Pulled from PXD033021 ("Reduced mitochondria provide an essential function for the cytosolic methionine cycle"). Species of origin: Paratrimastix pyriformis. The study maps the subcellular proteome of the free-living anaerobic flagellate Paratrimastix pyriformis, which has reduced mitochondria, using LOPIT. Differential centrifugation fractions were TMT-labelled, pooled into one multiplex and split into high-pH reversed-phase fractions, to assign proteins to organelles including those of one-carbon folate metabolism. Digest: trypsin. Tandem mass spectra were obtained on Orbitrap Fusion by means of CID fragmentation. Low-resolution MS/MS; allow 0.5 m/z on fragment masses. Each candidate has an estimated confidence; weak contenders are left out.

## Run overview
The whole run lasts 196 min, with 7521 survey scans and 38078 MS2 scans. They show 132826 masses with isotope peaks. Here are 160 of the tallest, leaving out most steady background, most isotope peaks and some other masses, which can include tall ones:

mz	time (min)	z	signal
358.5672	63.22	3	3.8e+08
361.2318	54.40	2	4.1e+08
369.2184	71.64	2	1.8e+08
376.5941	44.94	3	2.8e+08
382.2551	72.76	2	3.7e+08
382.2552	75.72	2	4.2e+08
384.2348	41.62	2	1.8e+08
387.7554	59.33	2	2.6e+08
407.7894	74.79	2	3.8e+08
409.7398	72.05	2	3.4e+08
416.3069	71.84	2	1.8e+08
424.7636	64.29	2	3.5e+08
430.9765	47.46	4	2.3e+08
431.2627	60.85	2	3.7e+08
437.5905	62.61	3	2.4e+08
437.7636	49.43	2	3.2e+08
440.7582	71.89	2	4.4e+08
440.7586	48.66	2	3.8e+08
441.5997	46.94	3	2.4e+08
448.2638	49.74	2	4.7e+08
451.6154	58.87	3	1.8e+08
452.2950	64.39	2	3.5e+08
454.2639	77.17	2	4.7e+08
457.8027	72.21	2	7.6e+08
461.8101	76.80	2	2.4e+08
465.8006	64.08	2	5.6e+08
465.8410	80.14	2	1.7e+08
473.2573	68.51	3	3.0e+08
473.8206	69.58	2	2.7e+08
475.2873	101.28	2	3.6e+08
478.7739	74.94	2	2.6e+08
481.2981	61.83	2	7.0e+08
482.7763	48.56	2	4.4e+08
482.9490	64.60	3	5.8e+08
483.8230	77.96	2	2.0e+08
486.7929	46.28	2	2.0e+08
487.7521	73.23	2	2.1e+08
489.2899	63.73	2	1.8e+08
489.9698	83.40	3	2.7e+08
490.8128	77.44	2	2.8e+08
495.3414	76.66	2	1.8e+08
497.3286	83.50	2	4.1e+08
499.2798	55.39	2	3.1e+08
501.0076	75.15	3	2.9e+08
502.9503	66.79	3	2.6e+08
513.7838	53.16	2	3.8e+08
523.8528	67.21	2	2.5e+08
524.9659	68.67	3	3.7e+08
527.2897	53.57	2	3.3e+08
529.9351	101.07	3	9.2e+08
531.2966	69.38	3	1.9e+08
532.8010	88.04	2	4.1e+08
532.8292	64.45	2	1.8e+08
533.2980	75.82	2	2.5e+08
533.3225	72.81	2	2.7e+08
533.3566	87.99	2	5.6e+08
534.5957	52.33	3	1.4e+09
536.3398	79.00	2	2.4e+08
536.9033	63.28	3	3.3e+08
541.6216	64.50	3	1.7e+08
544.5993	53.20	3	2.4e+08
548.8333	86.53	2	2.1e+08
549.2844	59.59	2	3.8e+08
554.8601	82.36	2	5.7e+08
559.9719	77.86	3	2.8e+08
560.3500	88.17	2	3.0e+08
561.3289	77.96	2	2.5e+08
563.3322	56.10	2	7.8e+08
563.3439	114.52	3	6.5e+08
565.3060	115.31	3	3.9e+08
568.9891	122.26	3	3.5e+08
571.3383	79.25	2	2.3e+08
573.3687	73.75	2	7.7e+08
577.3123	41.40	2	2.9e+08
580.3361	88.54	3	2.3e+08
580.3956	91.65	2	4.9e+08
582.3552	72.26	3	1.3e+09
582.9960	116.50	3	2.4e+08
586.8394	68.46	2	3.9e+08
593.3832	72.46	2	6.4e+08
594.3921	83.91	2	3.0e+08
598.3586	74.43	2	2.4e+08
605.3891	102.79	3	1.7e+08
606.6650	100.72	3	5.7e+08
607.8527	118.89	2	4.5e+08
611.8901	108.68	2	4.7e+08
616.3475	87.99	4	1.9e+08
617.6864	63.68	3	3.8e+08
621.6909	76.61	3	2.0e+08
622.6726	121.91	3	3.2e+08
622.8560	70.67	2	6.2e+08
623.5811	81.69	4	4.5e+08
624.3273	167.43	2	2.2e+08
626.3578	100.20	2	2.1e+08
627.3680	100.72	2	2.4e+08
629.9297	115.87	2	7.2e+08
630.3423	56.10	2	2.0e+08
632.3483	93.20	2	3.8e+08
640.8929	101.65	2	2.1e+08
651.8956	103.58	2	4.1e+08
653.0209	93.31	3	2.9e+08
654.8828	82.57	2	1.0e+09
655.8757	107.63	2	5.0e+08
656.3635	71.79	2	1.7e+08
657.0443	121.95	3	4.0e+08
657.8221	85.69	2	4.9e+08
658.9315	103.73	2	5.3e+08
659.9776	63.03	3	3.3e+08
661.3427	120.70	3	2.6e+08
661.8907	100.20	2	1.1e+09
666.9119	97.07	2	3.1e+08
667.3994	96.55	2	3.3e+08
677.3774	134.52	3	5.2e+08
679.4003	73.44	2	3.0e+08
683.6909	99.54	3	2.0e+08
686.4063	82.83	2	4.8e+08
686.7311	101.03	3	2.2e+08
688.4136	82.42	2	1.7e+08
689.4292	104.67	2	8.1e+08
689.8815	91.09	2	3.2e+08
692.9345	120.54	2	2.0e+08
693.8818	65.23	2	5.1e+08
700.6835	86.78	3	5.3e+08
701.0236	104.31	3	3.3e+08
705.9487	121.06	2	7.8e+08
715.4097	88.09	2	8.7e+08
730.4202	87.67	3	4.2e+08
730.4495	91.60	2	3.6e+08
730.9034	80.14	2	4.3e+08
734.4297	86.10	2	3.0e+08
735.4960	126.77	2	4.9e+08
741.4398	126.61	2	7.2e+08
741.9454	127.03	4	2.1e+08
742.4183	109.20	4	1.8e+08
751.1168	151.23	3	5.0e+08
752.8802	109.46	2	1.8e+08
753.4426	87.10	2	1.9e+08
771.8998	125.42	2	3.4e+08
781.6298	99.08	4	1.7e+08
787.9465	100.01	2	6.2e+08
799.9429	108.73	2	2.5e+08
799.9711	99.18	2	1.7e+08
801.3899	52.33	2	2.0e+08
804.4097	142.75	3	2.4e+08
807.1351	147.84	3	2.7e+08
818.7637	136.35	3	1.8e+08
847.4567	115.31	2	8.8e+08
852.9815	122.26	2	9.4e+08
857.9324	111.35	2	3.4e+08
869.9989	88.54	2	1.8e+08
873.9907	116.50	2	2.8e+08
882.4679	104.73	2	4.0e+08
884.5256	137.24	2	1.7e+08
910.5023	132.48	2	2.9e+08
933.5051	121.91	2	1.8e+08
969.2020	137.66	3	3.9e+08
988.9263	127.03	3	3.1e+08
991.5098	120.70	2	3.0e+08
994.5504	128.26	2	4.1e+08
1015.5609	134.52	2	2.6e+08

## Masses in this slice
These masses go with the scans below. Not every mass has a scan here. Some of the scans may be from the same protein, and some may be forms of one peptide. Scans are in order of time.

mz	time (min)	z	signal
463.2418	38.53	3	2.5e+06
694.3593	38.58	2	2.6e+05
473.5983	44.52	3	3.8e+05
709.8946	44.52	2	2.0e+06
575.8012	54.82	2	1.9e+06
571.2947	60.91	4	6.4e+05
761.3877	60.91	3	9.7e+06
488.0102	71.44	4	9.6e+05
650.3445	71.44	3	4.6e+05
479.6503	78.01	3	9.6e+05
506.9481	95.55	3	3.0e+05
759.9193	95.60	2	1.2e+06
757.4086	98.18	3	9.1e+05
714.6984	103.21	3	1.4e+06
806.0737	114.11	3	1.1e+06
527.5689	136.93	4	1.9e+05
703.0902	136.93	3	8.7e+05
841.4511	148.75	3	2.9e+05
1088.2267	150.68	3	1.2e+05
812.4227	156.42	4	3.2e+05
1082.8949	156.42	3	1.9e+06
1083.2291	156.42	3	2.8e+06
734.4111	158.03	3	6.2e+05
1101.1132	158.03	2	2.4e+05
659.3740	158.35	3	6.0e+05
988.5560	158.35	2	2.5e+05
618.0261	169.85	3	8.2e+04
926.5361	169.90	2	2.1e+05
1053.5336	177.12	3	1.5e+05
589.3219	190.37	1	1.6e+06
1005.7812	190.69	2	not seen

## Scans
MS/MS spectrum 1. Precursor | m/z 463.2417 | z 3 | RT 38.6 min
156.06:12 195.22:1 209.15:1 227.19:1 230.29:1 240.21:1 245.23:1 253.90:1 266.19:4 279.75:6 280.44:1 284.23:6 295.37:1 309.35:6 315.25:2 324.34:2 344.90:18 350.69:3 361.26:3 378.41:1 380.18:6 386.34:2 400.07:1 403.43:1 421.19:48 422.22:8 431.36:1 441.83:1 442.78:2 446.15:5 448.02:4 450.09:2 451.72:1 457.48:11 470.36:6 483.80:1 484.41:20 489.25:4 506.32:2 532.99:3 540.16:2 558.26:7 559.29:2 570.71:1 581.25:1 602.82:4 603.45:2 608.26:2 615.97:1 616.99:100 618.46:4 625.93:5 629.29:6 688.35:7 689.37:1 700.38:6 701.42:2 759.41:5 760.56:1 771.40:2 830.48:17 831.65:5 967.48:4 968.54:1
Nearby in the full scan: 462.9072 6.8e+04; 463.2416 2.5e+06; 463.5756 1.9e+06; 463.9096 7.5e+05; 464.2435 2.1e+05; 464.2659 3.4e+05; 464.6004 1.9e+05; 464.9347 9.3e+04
Assignment: [+229.1629]-MQQAAAHPPAH
Chance of being right: 99%
Assignments: [(156.06, "y1"), (279.75, "y5^2"), (315.25, "y6^2"), (344.90, "b4^2"), (350.69, "y7^2"), (361.26, "b1"), (380.18, "b5^2"), (386.34, "y8^2"), (421.19, "y4"), (422.22, "y4 13C"), (457.48, "p-H2O^3"), (484.41, "b7^2"), (489.25, "b2"), (532.99, "b8^2"), (558.26, "y5"), (559.29, "y5 13C"), (616.99, "b10^2"), (629.29, "y6"), (688.35, "b4"), (689.37, "b4 13C"), (700.38, "y7"), (701.42, "y7 13C"), (759.41, "b5"), (760.56, "b5 13C"), (771.40, "y8"), (830.48, "b6"), (831.65, "b6 13C"), (967.48, "b7"), (968.54, "b7 13C")]

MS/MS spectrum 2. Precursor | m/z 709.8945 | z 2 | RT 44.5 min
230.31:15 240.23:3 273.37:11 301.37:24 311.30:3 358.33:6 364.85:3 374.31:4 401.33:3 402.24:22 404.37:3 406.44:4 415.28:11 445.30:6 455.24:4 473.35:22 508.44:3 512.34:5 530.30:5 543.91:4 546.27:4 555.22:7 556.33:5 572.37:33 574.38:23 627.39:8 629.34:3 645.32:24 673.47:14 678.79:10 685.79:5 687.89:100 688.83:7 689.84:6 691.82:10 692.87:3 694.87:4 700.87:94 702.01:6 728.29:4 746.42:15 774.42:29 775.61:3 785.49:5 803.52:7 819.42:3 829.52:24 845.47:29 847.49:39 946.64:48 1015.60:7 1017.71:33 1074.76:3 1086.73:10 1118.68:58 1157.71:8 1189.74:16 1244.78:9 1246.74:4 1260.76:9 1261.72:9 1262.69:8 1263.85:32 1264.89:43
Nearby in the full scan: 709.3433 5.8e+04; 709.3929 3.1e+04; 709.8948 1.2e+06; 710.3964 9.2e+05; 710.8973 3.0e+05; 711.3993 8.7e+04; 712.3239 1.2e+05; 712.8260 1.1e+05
Assignment: [+229.1629]-ATATATTPAAASR
Chance of being right: 99%
Assignments: [(273.37, "a1"), (301.37, "b1"), (374.31, "a2"), (402.24, "b2"), (404.37, "y4"), (445.30, "a3"), (455.24, "b3-H2O"), (473.35, "b3"), (572.37, "y6"), (574.38, "b4"), (627.39, "b5-H2O"), (645.32, "b5"), (673.47, "y7"), (700.87, "p-H2O^2"), (746.42, "b6"), (774.42, "y8"), (775.61, "y8 13C"), (829.52, "b7-H2O"), (845.47, "y9"), (847.49, "b7"), (946.64, "y10"), (1015.60, "b9"), (1017.71, "y11"), (1086.73, "b10"), (1118.68, "y12"), (1157.71, "b11"), (1244.78, "b12")]

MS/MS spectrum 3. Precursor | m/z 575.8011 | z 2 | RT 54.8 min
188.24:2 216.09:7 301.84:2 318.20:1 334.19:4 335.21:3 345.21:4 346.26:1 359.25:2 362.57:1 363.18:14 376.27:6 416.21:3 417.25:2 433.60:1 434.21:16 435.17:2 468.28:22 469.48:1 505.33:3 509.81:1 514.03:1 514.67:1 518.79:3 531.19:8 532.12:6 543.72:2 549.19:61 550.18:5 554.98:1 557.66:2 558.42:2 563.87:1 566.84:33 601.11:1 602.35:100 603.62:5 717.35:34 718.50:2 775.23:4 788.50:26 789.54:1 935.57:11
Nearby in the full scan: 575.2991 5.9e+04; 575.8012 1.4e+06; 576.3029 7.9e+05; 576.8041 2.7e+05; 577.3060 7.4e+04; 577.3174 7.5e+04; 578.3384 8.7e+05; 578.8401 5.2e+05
Assignment: NTFADPEK[+229.1629]
Chance of being right: 99%
Assignments: [(188.24, "a2"), (216.09, "b2"), (345.21, "b3-H2O"), (363.18, "b3"), (376.27, "y1"), (416.21, "b4-H2O"), (434.21, "b4"), (435.17, "b4 13C"), (468.28, "y6^2"), (505.33, "y2"), (518.79, "y7^2"), (531.19, "b5-H2O"), (549.19, "b5"), (550.18, "b5 13C"), (566.84, "p-H2O^2"), (602.35, "y3"), (717.35, "y4"), (718.50, "y4 13C"), (775.23, "b7"), (788.50, "y5"), (789.54, "y5 13C"), (935.57, "y6")]

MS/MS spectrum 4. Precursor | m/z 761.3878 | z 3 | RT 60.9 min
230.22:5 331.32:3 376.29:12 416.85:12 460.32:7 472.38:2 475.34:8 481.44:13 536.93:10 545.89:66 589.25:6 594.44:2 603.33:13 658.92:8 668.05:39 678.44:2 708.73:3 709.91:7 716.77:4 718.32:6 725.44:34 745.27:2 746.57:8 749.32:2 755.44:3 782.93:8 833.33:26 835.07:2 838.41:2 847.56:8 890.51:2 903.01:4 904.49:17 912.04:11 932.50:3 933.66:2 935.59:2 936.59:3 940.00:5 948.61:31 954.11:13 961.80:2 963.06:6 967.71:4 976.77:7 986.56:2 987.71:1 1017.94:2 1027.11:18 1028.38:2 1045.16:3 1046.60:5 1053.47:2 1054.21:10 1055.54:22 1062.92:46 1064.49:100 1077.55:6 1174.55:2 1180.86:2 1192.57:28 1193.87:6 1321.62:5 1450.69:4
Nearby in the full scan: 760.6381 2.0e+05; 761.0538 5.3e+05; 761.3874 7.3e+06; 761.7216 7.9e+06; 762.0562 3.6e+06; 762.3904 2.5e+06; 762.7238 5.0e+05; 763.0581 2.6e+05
Assignment: [+229.1629]-TEEEDDEDEEK[+229.1629]VK[+229.1629]
Chance of being right: 99%
Assignments: [(331.32, "b1"), (376.29, "y1"), (416.85, "y3^2"), (460.32, "b2"), (475.34, "y2"), (481.44, "y4^2"), (545.89, "y5^2"), (589.25, "b3"), (594.44, "y6-H2O^2"), (603.33, "y6^2"), (658.92, "y7-H2O^2"), (668.05, "y7^2"), (718.32, "b4"), (725.44, "y8^2"), (755.44, "p-H2O^3"), (782.93, "y9^2"), (833.33, "b5"), (847.56, "y10^2"), (903.01, "y11-H2O^2"), (904.49, "b11^2"), (912.04, "y11^2"), (948.61, "b6"), (954.11, "b12^2"), (976.77, "y12^2"), (1077.55, "b7"), (1174.55, "b8-H2O"), (1192.57, "b8"), (1321.62, "b9"), (1450.69, "b10")]

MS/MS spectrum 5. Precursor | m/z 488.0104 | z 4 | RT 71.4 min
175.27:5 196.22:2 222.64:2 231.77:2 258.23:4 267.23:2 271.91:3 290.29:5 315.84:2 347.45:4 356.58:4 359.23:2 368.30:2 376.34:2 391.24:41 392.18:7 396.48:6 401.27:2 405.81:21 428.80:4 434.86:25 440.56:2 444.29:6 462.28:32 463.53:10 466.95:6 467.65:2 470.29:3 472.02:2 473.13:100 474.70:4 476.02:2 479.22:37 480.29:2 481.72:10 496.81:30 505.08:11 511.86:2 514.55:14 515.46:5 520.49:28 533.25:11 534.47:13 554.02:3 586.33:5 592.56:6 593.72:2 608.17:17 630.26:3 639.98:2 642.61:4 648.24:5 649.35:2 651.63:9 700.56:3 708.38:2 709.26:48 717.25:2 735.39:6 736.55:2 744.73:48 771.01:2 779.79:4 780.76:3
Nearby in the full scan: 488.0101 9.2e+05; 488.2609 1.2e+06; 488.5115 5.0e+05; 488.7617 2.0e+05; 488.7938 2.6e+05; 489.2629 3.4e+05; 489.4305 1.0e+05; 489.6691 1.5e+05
Assignment: [+229.1629]-RREPWLFSDAATDR
Chance of being right: 99%
Assignments: [(175.27, "y1"), (290.29, "y2"), (391.24, "y3"), (392.18, "y3 13C"), (405.81, "b7^3"), (434.86, "b8^3"), (444.29, "y4-H2O"), (462.28, "y4"), (473.13, "b9^3"), (496.81, "b10^3"), (520.49, "b11^3"), (533.25, "y5"), (534.47, "b6^2"), (608.17, "b7^2"), (648.24, "y6"), (649.35, "y6 13C"), (651.63, "b8^2"), (709.26, "b9^2"), (735.39, "y7"), (736.55, "y7 13C"), (744.73, "b10^2")]

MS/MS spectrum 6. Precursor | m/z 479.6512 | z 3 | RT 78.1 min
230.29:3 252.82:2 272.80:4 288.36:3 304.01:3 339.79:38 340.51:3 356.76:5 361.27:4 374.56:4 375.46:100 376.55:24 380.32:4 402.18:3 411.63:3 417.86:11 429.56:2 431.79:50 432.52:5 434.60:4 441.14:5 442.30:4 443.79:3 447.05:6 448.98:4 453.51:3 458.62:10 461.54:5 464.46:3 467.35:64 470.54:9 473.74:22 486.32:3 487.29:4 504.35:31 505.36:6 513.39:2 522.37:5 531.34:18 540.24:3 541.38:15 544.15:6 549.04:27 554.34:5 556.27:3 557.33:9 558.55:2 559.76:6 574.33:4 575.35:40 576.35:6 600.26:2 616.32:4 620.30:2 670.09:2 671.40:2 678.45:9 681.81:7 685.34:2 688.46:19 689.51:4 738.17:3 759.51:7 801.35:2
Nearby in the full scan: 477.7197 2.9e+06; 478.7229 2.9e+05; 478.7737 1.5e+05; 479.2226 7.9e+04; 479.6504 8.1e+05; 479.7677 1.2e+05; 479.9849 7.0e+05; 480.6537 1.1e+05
Assignment: [+229.1629]-VIVHALAQK[+229.1629]
Chance of being right: 99%
Assignments: [(339.79, "b4^2"), (375.46, "b5^2"), (431.79, "b6^2"), (467.35, "b7^2"), (473.74, "p-H2O^3"), (486.32, "y2-H2O"), (504.35, "y2"), (505.36, "y2 13C"), (513.39, "a3"), (531.34, "b8^2"), (541.38, "b3"), (557.33, "y3-H2O"), (575.35, "y3"), (576.35, "y3 13C"), (678.45, "b4"), (688.46, "y4"), (689.51, "y4 13C"), (759.51, "y5")]

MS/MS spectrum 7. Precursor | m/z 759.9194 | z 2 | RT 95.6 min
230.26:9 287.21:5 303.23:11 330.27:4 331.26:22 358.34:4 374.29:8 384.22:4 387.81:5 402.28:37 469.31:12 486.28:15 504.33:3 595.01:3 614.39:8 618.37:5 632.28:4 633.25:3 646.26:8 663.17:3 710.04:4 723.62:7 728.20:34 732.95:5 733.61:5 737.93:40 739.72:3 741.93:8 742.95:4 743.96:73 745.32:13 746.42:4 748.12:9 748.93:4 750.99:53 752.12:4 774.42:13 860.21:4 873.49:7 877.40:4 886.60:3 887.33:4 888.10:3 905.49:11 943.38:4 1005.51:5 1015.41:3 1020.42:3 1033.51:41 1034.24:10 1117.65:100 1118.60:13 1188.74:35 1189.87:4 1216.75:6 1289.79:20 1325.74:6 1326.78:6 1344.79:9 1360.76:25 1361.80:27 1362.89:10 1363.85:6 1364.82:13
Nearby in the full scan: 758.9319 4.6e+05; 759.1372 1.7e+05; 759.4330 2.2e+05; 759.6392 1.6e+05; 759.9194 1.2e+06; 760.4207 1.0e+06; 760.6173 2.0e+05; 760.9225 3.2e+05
Assignment: [+229.1629]-TAPFQMQPTLR
Chance of being right: 99%
Assignments: [(303.23, "a1"), (331.26, "b1"), (374.29, "a2"), (384.22, "b2-H2O"), (402.28, "b2"), (469.31, "y4-NH3"), (486.28, "y4"), (595.01, "y10^2"), (614.39, "y5"), (618.37, "a4"), (646.26, "b4"), (745.32, "y6"), (750.99, "p-H2O^2"), (774.42, "b5"), (873.49, "y7"), (905.49, "b6"), (1020.42, "y8"), (1033.51, "b7"), (1117.65, "y9"), (1118.60, "y9 13C"), (1188.74, "y10"), (1189.87, "y10 13C"), (1344.79, "b10")]

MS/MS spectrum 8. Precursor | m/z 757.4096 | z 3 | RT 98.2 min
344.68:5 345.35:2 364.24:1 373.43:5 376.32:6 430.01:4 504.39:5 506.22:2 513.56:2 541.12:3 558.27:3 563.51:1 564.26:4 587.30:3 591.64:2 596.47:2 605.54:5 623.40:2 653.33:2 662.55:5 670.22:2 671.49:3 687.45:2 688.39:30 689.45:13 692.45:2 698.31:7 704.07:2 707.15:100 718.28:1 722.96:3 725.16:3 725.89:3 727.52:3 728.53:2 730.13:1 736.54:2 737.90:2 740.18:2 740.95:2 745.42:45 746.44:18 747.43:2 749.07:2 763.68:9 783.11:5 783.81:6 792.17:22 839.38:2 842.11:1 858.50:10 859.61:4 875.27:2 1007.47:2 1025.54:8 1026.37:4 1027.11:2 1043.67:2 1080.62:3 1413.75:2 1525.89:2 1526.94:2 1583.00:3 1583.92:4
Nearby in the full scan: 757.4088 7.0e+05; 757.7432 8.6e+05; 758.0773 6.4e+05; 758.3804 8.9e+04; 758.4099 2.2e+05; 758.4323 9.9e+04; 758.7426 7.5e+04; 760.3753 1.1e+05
Assignment: [+229.1629]-YIADM[+15.9949]SVTTNALGPSQK[+229.1629]
Chance of being right: 99%
Assignments: [(344.68, "y4^2"), (373.43, "y5^2"), (376.32, "y1"), (430.01, "y6^2"), (504.39, "y2"), (506.22, "b2"), (623.40, "y10^2"), (688.39, "y4"), (689.45, "y4 13C"), (692.45, "b4"), (707.15, "b11^2"), (727.52, "y5-H2O"), (745.42, "y5"), (746.44, "y5 13C"), (763.68, "b12^2"), (792.17, "b13^2"), (839.38, "b5"), (858.50, "y6"), (859.61, "y6 13C"), (1007.47, "b7-H2O"), (1025.54, "b7"), (1026.37, "b7 13C"), (1043.67, "y8"), (1525.89, "b12"), (1526.94, "b12 13C")]

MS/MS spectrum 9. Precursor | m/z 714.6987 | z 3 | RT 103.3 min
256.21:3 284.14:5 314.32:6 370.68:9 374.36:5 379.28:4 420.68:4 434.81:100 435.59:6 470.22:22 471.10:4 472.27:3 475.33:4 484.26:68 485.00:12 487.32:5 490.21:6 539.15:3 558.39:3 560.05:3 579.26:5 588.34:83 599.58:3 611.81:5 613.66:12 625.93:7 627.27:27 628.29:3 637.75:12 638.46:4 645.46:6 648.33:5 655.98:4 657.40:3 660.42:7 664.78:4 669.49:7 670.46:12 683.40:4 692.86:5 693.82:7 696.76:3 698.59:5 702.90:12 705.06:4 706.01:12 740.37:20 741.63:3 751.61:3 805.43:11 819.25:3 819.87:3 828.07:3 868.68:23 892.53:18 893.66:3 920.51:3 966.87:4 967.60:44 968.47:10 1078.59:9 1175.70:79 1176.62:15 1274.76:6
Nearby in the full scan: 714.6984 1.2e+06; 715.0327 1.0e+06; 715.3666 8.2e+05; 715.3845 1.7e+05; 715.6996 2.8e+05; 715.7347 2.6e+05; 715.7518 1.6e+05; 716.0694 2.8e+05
Assignment: [+229.1629]-MEHIQVPWSC[+57.0215]SALAQR
Chance of being right: 99%
Assignments: [(370.68, "b4^2"), (374.36, "y3"), (434.81, "b5^2"), (470.22, "y4-NH3"), (471.10, "y4-NH3 13C"), (484.26, "b6^2"), (487.32, "y4"), (490.21, "b2"), (558.39, "y5"), (588.34, "y10^2"), (625.93, "b8^2"), (627.27, "b3"), (628.29, "b3 13C"), (637.75, "y11^2"), (645.46, "y6"), (669.49, "b9^2"), (740.37, "b4"), (805.43, "y7"), (868.68, "b5"), (892.53, "y8"), (893.66, "y8 13C"), (920.51, "b14^2"), (967.60, "b6"), (968.47, "b6 13C"), (1078.59, "y9"), (1175.70, "y10"), (1176.62, "y10 13C"), (1274.76, "y11")]

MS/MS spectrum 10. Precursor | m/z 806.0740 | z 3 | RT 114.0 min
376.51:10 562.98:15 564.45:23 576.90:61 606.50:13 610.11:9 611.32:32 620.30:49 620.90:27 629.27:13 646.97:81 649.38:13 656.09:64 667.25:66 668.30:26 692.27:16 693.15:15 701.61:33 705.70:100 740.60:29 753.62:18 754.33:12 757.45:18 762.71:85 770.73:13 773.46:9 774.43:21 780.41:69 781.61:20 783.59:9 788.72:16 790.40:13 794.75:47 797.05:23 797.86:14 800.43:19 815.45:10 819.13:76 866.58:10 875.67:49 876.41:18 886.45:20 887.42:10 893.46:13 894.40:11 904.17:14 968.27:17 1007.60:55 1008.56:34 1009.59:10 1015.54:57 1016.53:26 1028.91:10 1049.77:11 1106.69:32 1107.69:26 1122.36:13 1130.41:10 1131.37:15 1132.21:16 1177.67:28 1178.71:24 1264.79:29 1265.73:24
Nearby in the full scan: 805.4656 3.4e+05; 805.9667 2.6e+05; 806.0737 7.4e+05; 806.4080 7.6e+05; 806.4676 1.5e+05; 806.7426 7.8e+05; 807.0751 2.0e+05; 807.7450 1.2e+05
Assignment: [+229.1629]-MGPNWAEHSAVNLLGQYGSR
Chance of being right: 99%
Assignments: [(576.90, "b8^2"), (611.32, "b4-H2O"), (620.30, "b9^2"), (646.97, "b10-H2O^2"), (649.38, "y6-H2O"), (656.09, "b10^2"), (667.25, "y6 or y18^3"), (701.61, "y13^2"), (705.70, "b11^2"), (753.62, "b12-H2O^2"), (762.71, "b12^2"), (780.41, "y7"), (781.61, "y7 13C"), (800.43, "p-H2O^3"), (815.45, "b5"), (819.13, "b13^2"), (866.58, "b14-H2O^2"), (875.67, "b14^2"), (886.45, "b6"), (887.42, "b6 13C"), (893.46, "y8"), (904.17, "b15^2"), (968.27, "b16^2"), (1007.60, "y9"), (1008.56, "y9 13C"), (1015.54, "b7"), (1016.53, "b7 13C"), (1049.77, "b17^2"), (1106.69, "y10"), (1107.69, "y10 13C"), (1177.67, "y11"), (1178.71, "y11 13C"), (1264.79, "y12"), (1265.73, "y12 13C")]

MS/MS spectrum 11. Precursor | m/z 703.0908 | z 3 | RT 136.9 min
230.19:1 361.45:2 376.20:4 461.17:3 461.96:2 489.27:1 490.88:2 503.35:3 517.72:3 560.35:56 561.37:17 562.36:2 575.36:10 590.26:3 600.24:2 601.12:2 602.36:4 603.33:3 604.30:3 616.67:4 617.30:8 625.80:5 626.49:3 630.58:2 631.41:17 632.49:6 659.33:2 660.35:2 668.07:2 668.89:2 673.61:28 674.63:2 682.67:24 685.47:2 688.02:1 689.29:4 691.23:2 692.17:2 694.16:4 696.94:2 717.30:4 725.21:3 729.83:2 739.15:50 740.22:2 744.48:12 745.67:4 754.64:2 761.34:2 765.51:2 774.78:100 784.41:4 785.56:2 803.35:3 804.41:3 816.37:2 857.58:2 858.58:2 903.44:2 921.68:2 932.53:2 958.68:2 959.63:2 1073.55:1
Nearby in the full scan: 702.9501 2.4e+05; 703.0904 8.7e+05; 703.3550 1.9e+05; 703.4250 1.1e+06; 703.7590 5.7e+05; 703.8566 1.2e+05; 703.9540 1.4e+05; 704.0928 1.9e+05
Assignment: [+229.1629]-AAIDLAHLDTLLAPSK[+229.1629]
Chance of being right: 99%
Assignments: [(376.20, "y1"), (517.72, "b8^2"), (560.35, "y3"), (561.37, "y3 13C"), (575.36, "b9^2"), (600.24, "b4"), (617.30, "b10-H2O^2 or b10-NH3^2"), (625.80, "b10^2"), (631.41, "y4"), (632.49, "y4 13C"), (673.61, "b11-H2O^2"), (682.67, "b11^2"), (685.47, "a5"), (739.15, "b12^2"), (744.48, "y5"), (745.67, "y5 13C"), (774.78, "b13^2"), (784.41, "b6"), (785.56, "b6 13C")]

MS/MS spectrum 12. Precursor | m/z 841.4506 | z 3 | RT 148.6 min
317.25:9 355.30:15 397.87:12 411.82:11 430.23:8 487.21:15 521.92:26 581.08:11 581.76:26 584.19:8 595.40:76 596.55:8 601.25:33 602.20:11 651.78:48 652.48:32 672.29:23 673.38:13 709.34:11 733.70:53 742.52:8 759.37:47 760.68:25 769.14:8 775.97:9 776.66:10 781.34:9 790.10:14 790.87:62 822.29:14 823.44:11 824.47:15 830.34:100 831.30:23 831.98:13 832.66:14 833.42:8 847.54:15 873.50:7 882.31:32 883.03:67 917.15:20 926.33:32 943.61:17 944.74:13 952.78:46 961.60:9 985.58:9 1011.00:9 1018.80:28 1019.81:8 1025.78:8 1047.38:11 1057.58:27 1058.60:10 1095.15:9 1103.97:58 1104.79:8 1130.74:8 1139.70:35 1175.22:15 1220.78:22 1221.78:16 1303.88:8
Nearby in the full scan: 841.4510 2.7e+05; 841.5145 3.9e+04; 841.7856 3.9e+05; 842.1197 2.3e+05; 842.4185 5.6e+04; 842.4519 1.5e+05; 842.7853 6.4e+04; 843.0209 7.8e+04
Assignment: [+229.1629]-EVHNIYGFLYNLASANGLAAR
Chance of being right: 99%
Assignments: [(317.25, "y3"), (355.30, "b4^2"), (411.82, "b5^2"), (487.21, "y5"), (521.92, "b7^2"), (584.19, "y6-NH3"), (595.40, "b3 or b8^2"), (601.25, "y6"), (602.20, "y6 13C"), (651.78, "b9^2"), (672.29, "y7"), (673.38, "y7 13C"), (709.34, "b4"), (733.70, "b10^2"), (742.52, "y8-NH3"), (759.37, "y8"), (781.34, "b11-H2O^2"), (790.87, "b11^2"), (822.29, "b5"), (830.34, "y9"), (831.30, "y9 13C"), (873.50, "b13-H2O^2"), (882.31, "b13^2"), (917.15, "b14-H2O^2"), (926.33, "b14^2"), (943.61, "y10"), (944.74, "y10 13C"), (961.60, "b15^2"), (985.58, "b6"), (1018.80, "b16^2"), (1047.38, "b17^2"), (1057.58, "y11"), (1058.60, "y11 13C"), (1103.97, "b18^2"), (1220.78, "y12"), (1221.78, "y12 13C")]

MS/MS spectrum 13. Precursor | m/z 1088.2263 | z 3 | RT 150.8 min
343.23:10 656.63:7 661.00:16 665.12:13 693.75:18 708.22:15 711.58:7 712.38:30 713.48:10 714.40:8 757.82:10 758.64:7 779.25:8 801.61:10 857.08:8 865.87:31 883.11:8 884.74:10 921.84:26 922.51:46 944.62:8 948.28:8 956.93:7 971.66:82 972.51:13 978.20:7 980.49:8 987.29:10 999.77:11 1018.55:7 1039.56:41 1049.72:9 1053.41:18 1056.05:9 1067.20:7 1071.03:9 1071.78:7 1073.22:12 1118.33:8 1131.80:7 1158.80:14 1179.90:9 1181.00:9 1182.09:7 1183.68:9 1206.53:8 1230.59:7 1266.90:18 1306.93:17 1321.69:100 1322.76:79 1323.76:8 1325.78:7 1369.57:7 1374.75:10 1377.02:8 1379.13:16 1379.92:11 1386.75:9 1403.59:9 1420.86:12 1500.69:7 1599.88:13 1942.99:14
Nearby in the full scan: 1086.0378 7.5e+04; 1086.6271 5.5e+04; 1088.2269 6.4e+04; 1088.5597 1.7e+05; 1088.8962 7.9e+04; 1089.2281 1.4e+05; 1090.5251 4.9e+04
Assignment: [+229.1629]-LPGSQPWYDLQSGALVPSGTVTAGLTM[+15.9949]DR
Chance of being right: 90%
Assignments: [(343.23, "b1"), (708.22, "y6"), (712.38, "b5"), (713.48, "b5 13C"), (779.25, "y7"), (801.61, "b12^2"), (865.87, "b14^2"), (921.84, "b15^2"), (971.66, "b16^2"), (1053.41, "y21^2"), (1158.80, "b8"), (1206.53, "y12-H2O"), (1306.93, "b24^2"), (1321.69, "y13"), (1322.76, "y13 13C"), (1374.75, "y26-H2O^2"), (1386.75, "b10"), (1420.86, "y14")]

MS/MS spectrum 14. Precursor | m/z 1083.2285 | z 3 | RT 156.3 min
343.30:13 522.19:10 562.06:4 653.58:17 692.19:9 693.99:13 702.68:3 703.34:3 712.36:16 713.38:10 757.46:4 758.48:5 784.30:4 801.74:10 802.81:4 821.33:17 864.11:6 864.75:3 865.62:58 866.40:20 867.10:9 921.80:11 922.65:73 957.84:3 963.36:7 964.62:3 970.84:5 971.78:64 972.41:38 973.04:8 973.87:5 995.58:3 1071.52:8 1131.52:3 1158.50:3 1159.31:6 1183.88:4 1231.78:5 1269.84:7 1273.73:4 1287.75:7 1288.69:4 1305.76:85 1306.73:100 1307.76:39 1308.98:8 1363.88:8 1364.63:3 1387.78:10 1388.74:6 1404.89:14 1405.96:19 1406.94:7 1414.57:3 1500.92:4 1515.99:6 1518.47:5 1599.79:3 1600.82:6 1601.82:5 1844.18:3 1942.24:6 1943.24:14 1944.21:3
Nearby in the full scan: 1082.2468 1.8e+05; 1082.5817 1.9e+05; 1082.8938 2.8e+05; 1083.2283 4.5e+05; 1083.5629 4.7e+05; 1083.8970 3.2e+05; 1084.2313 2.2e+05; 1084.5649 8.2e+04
Assignment: [+229.1629]-LPGSQPWYDLQSGALVPSGTVTAGLTMDR selected as M+1
Chance of being right: 85%
Assignments: [(343.30, "b1"), (522.19, "y4"), (653.58, "y13^2"), (692.19, "y6"), (693.99, "y14-H2O^2 or b10^2"), (712.36, "b5"), (801.74, "b12^2"), (865.62, "b14^2"), (867.10, "y18^2"), (921.80, "b15^2 or y19-H2O^2"), (963.36, "y9"), (971.78, "b16^2"), (995.58, "b7"), (1158.50, "b8"), (1273.73, "b9"), (1287.75, "y13-H2O"), (1305.76, "y13"), (1306.73, "b24^2"), (1387.78, "y14-NH3"), (1388.74, "y14-NH3 13C"), (1942.24, "b16")]

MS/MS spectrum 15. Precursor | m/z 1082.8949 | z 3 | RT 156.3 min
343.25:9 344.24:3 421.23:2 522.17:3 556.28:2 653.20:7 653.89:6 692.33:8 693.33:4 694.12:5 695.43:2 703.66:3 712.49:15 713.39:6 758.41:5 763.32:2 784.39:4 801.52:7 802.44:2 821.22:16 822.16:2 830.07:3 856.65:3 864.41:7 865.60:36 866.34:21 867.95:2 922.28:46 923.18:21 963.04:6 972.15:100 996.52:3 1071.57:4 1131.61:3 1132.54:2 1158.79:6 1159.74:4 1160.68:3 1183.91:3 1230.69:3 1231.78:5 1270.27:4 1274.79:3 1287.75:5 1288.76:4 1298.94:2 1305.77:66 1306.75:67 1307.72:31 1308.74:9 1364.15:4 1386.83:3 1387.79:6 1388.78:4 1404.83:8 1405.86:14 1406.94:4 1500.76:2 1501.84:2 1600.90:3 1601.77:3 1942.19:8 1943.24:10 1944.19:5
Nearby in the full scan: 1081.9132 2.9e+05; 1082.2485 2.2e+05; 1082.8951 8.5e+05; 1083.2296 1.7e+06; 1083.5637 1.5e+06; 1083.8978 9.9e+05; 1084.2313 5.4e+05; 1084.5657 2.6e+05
Relative to scan 13, the neutral mass is about 15.99 Da lighter. The peaks in common include that scan's b1, b5, b8, b10, b14^2, b15^2 and b24^2. Moved by the same mass: scan 13's y6 to 692.33, y7 to 763.32, y13 to 1305.77.
Assignment: [+229.1629]-LPGSQPWYDLQSGALVPSGTVTAGLTMDR
Chance of being right: 90%
Assignments: [(343.25, "b1"), (421.23, "y3"), (522.17, "y4"), (692.33, "y6"), (693.33, "y6 13C"), (695.43, "b5-NH3"), (712.49, "b5"), (713.39, "b5 13C"), (763.32, "y7"), (821.22, "b13-H2O^2"), (856.65, "b14-H2O^2"), (864.41, "y8"), (865.60, "b14^2"), (922.28, "b15^2"), (1158.79, "b8"), (1159.74, "b8 13C"), (1287.75, "y13-H2O"), (1305.77, "y13"), (1306.75, "b24^2"), (1386.83, "b10"), (1387.79, "y14-NH3"), (1388.78, "y14-NH3 13C"), (1942.19, "b16"), (1943.24, "b16 13C")]

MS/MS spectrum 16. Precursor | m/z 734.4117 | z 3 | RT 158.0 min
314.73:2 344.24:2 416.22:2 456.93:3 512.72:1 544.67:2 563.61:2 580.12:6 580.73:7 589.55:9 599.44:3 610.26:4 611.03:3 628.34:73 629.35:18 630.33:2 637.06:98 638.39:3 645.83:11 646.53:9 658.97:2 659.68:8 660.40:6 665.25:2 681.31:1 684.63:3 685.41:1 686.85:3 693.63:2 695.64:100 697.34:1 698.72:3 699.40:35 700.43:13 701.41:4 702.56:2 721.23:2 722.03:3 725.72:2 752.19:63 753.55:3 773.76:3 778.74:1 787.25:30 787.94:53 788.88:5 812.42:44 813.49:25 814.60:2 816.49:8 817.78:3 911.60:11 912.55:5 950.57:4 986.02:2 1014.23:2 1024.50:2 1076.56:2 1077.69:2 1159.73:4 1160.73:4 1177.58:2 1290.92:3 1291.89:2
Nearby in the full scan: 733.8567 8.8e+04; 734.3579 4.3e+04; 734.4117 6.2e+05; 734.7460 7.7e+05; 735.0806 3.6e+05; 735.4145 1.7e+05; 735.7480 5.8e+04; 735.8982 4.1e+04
Assignment: [+229.1629]-PQVFDPYTLVIAPDLAGR
Chance of being right: 99%
Assignments: [(563.61, "y11^2"), (589.55, "b8^2"), (610.26, "y6-H2O"), (628.34, "y6"), (629.35, "y6 13C"), (637.06, "b9-H2O^2"), (645.83, "b9^2"), (695.64, "b10^2"), (699.40, "y7"), (700.43, "y7 13C"), (752.19, "b11^2"), (787.94, "b12^2"), (812.42, "y8"), (813.49, "y8 13C"), (816.49, "b5"), (911.60, "y9"), (912.55, "y9 13C"), (1076.56, "b7"), (1077.69, "b7 13C"), (1177.58, "b8")]

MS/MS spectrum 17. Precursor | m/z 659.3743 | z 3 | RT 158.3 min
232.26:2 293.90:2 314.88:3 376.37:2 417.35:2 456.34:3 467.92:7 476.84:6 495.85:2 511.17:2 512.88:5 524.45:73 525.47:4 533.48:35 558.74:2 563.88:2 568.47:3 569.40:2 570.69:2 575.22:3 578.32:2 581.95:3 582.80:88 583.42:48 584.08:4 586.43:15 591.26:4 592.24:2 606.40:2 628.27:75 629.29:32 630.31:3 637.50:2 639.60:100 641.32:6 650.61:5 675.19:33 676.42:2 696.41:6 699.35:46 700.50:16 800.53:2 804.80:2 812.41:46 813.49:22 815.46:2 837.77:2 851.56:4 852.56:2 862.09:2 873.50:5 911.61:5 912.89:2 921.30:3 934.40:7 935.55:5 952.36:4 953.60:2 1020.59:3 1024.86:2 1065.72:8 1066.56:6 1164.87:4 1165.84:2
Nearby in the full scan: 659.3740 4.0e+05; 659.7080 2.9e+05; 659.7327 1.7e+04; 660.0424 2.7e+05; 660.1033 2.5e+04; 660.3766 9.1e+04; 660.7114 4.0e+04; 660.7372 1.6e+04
Against scan 16, the neutral mass is about 225.11 Da lighter. The peaks in common include that scan's y6, y7, y8 and y9. Shifted by that mass, divided by the ion's charge: scan 16's b5 to 591.26 (b3 here), b7 to 851.56 (b5 here), b8 to 952.36 (b6 here), b9^2 to 533.48 (b7^2 here), b10^2 to 582.80 (b8^2 here).
Assignment: [+229.1629]-VFDPYTLVIAPDLAGR
Chance of being right: 99%
Assignments: [(314.88, "y6^2"), (456.34, "y9^2"), (512.88, "y10^2"), (533.48, "b7^2"), (582.80, "b8^2"), (591.26, "b3"), (592.24, "b3 13C"), (628.27, "y6"), (629.29, "y6 13C"), (639.60, "b9^2"), (675.19, "b10^2"), (699.35, "y7"), (700.50, "y7 13C"), (812.41, "y8"), (813.49, "y8 13C"), (851.56, "b5"), (852.56, "b5 13C"), (911.61, "y9"), (934.40, "b6-H2O"), (935.55, "b6-H2O 13C"), (952.36, "b6")]

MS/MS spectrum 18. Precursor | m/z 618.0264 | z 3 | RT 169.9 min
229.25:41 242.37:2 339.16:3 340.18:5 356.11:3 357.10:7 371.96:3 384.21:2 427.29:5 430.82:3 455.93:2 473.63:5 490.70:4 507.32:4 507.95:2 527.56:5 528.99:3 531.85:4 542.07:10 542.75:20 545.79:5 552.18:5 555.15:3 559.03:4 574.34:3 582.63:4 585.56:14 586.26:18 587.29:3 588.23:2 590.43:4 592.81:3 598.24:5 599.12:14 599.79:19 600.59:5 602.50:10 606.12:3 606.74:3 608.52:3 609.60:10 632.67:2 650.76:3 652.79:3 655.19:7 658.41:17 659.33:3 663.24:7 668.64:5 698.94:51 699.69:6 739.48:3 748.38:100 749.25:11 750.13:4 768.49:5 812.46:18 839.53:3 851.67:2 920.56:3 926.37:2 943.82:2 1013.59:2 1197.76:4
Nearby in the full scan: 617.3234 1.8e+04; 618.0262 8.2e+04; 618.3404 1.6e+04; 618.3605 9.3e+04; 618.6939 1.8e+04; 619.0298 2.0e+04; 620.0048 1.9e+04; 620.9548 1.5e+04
Assignment: [+229.1629]-TLLTPEEALQAVQPL
Chance of being right: 90%
Assignments: [(229.25, "y2"), (339.16, "y3-H2O"), (340.18, "y3-NH3"), (357.10, "y3"), (507.32, "b7^2"), (542.75, "b8^2"), (599.79, "b9^2"), (658.41, "b4"), (659.33, "b4 13C"), (698.94, "b11^2"), (748.38, "b12^2"), (768.49, "y7"), (812.46, "b13^2"), (839.53, "y8"), (1013.59, "b7"), (1197.76, "b9")]

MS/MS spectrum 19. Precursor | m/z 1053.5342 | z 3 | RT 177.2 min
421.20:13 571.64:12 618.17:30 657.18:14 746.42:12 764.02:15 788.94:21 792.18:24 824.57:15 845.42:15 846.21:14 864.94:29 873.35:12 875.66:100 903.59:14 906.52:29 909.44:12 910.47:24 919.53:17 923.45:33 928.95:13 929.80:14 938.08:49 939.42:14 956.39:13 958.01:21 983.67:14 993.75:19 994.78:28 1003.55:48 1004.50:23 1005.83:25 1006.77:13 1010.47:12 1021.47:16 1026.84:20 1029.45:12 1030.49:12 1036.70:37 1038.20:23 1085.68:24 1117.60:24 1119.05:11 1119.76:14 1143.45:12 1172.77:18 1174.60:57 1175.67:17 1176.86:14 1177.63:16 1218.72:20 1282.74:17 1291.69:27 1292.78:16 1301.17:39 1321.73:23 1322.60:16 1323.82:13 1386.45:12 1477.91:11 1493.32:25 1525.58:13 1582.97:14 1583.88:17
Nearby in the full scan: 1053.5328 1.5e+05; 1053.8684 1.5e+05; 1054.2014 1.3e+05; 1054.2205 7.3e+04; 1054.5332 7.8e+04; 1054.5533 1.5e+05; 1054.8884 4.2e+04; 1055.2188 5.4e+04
Assignment: [+229.1629]-SMGISGLPFVGSDVGGFFGNPNEELFVR
Chance of being right: 99%
Assignments: [(421.20, "y3"), (788.94, "b14^2"), (792.18, "y14^2"), (875.66, "b7"), (906.52, "y7"), (910.47, "b17-H2O^2"), (919.53, "b17^2"), (1003.55, "y8"), (1004.50, "y8 13C"), (1021.47, "b19^2"), (1117.60, "y9"), (1119.76, "b9"), (1174.60, "y10"), (1175.67, "y10 13C"), (1218.72, "b10"), (1321.73, "y11"), (1322.60, "y11 13C"), (1477.91, "b13")]

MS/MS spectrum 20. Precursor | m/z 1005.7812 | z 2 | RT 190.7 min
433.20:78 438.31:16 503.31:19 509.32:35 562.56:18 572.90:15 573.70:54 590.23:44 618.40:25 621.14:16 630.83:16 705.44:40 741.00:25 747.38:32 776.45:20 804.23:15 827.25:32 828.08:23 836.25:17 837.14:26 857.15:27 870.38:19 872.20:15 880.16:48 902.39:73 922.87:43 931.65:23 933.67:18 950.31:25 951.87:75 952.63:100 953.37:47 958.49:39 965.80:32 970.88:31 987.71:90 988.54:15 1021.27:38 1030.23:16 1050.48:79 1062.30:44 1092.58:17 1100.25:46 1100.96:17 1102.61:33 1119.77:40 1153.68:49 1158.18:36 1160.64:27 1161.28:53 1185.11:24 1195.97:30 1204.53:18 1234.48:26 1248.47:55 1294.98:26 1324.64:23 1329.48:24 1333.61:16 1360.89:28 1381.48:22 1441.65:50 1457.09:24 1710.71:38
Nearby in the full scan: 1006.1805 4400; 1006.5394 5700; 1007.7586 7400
Assignment: not identified

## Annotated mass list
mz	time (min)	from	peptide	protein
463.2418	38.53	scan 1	[+229.1629]-MQQAAAHPPAH	Histidinol-phosphate aminotransferase (A0ABQ8UK18)
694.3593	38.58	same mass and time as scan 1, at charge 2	[+229.1629]-MQQAAAHPPAH	Histidinol-phosphate aminotransferase (A0ABQ8UK18)
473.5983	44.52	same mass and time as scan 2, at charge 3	[+229.1629]-ATATATTPAAASR	Ribosomal protein L1 (A0ABQ8UA40)
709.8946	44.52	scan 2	[+229.1629]-ATATATTPAAASR	Ribosomal protein L1 (A0ABQ8UA40)
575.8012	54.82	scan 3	NTFADPEK[+229.1629]	Neutral alpha-glucosidase AB (A0ABQ8UL30)
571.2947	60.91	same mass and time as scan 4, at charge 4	[+229.1629]-TEEEDDEDEEK[+229.1629]VK[+229.1629]	Ribosomal protein L1 (A0ABQ8UA40)
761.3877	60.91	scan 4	[+229.1629]-TEEEDDEDEEK[+229.1629]VK[+229.1629]	Ribosomal protein L1 (A0ABQ8UA40)
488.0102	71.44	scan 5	[+229.1629]-RREPWLFSDAATDR	Neutral alpha-glucosidase AB (A0ABQ8UL30)
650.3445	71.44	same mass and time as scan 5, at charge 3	[+229.1629]-RREPWLFSDAATDR	Neutral alpha-glucosidase AB (A0ABQ8UL30)
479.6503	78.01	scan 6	[+229.1629]-VIVHALAQK[+229.1629]	E3 ubiquitin-protein ligase (A0ABQ8UQ38)
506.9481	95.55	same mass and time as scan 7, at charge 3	[+229.1629]-TAPFQMQPTLR	Neutral alpha-glucosidase AB (A0ABQ8UL30)
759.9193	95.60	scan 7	[+229.1629]-TAPFQMQPTLR	Neutral alpha-glucosidase AB (A0ABQ8UL30)
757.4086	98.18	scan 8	[+229.1629]-YIADM[+15.9949]SVTTNALGPSQK[+229.1629]	Histidinol-phosphate aminotransferase (A0ABQ8UK18)
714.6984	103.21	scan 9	[+229.1629]-MEHIQVPWSC[+57.0215]SALAQR	Histidinol-phosphate aminotransferase (A0ABQ8UK18)
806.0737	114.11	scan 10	[+229.1629]-MGPNWAEHSAVNLLGQYGSR	Histidinol-phosphate aminotransferase (A0ABQ8UK18)
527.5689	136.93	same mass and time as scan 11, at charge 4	[+229.1629]-AAIDLAHLDTLLAPSK[+229.1629]	E3 ubiquitin-protein ligase (A0ABQ8UQ38)
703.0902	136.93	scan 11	[+229.1629]-AAIDLAHLDTLLAPSK[+229.1629]	E3 ubiquitin-protein ligase (A0ABQ8UQ38)
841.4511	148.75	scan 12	[+229.1629]-EVHNIYGFLYNLASANGLAAR	Neutral alpha-glucosidase AB (A0ABQ8UL30)
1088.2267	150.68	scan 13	[+229.1629]-LPGSQPWYDLQSGALVPSGTVTAGLTM[+15.9949]DR	Neutral alpha-glucosidase AB (A0ABQ8UL30)
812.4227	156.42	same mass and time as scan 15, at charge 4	[+229.1629]-LPGSQPWYDLQSGALVPSGTVTAGLTMDR	Neutral alpha-glucosidase AB (A0ABQ8UL30)
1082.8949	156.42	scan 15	[+229.1629]-LPGSQPWYDLQSGALVPSGTVTAGLTMDR	Neutral alpha-glucosidase AB (A0ABQ8UL30)
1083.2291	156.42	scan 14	[+229.1629]-LPGSQPWYDLQSGALVPSGTVTAGLTMDR selected as M+1	Neutral alpha-glucosidase AB (A0ABQ8UL30)
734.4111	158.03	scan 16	[+229.1629]-PQVFDPYTLVIAPDLAGR	Neutral alpha-glucosidase AB (A0ABQ8UL30)
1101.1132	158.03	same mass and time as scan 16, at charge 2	[+229.1629]-PQVFDPYTLVIAPDLAGR	Neutral alpha-glucosidase AB (A0ABQ8UL30)
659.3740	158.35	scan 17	[+229.1629]-VFDPYTLVIAPDLAGR	Neutral alpha-glucosidase AB (A0ABQ8UL30)
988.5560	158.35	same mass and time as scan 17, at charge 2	[+229.1629]-VFDPYTLVIAPDLAGR	Neutral alpha-glucosidase AB (A0ABQ8UL30)
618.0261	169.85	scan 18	[+229.1629]-TLLTPEEALQAVQPL	E3 ubiquitin-protein ligase (A0ABQ8UQ38)
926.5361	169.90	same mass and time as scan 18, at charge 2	[+229.1629]-TLLTPEEALQAVQPL	E3 ubiquitin-protein ligase (A0ABQ8UQ38)
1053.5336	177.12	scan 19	[+229.1629]-SMGISGLPFVGSDVGGFFGNPNEELFVR	Neutral alpha-glucosidase AB (A0ABQ8UL30)
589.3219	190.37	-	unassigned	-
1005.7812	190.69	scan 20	unassigned	-

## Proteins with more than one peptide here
- Scans 1, 8, 9 and 10: 4 peptides of Histidinol-phosphate aminotransferase (PAPYR_5272, A0ABQ8UK18). These scans cover residues 24-40, 175-194, 225-240 and 360-370 of its 370 residues.
- Scans 2 and 4: 2 peptides of Ribosomal protein L1 (PAPYR_10299, A0ABQ8UA40). These scans cover residues 311-323 and 354-366 of its 531 residues.
- Scans 3, 5, 7, 12, 13, 14, 15, 16, 17 and 19: 8 peptides of Neutral alpha-glucosidase AB (PAPYR_5226, A0ABQ8UL30). These scans cover residues 47-57, 358-365, 555-575, 619-646, 667-680, 753-781 and 804-821 of its 968 residues.
- Scans 6, 11 and 18: 3 peptides of E3 ubiquitin-protein ligase (PAPYR_2311, A0ABQ8UQ38). These scans cover residues 838-853, 926-940 and 1097-1105 of its 2555 residues.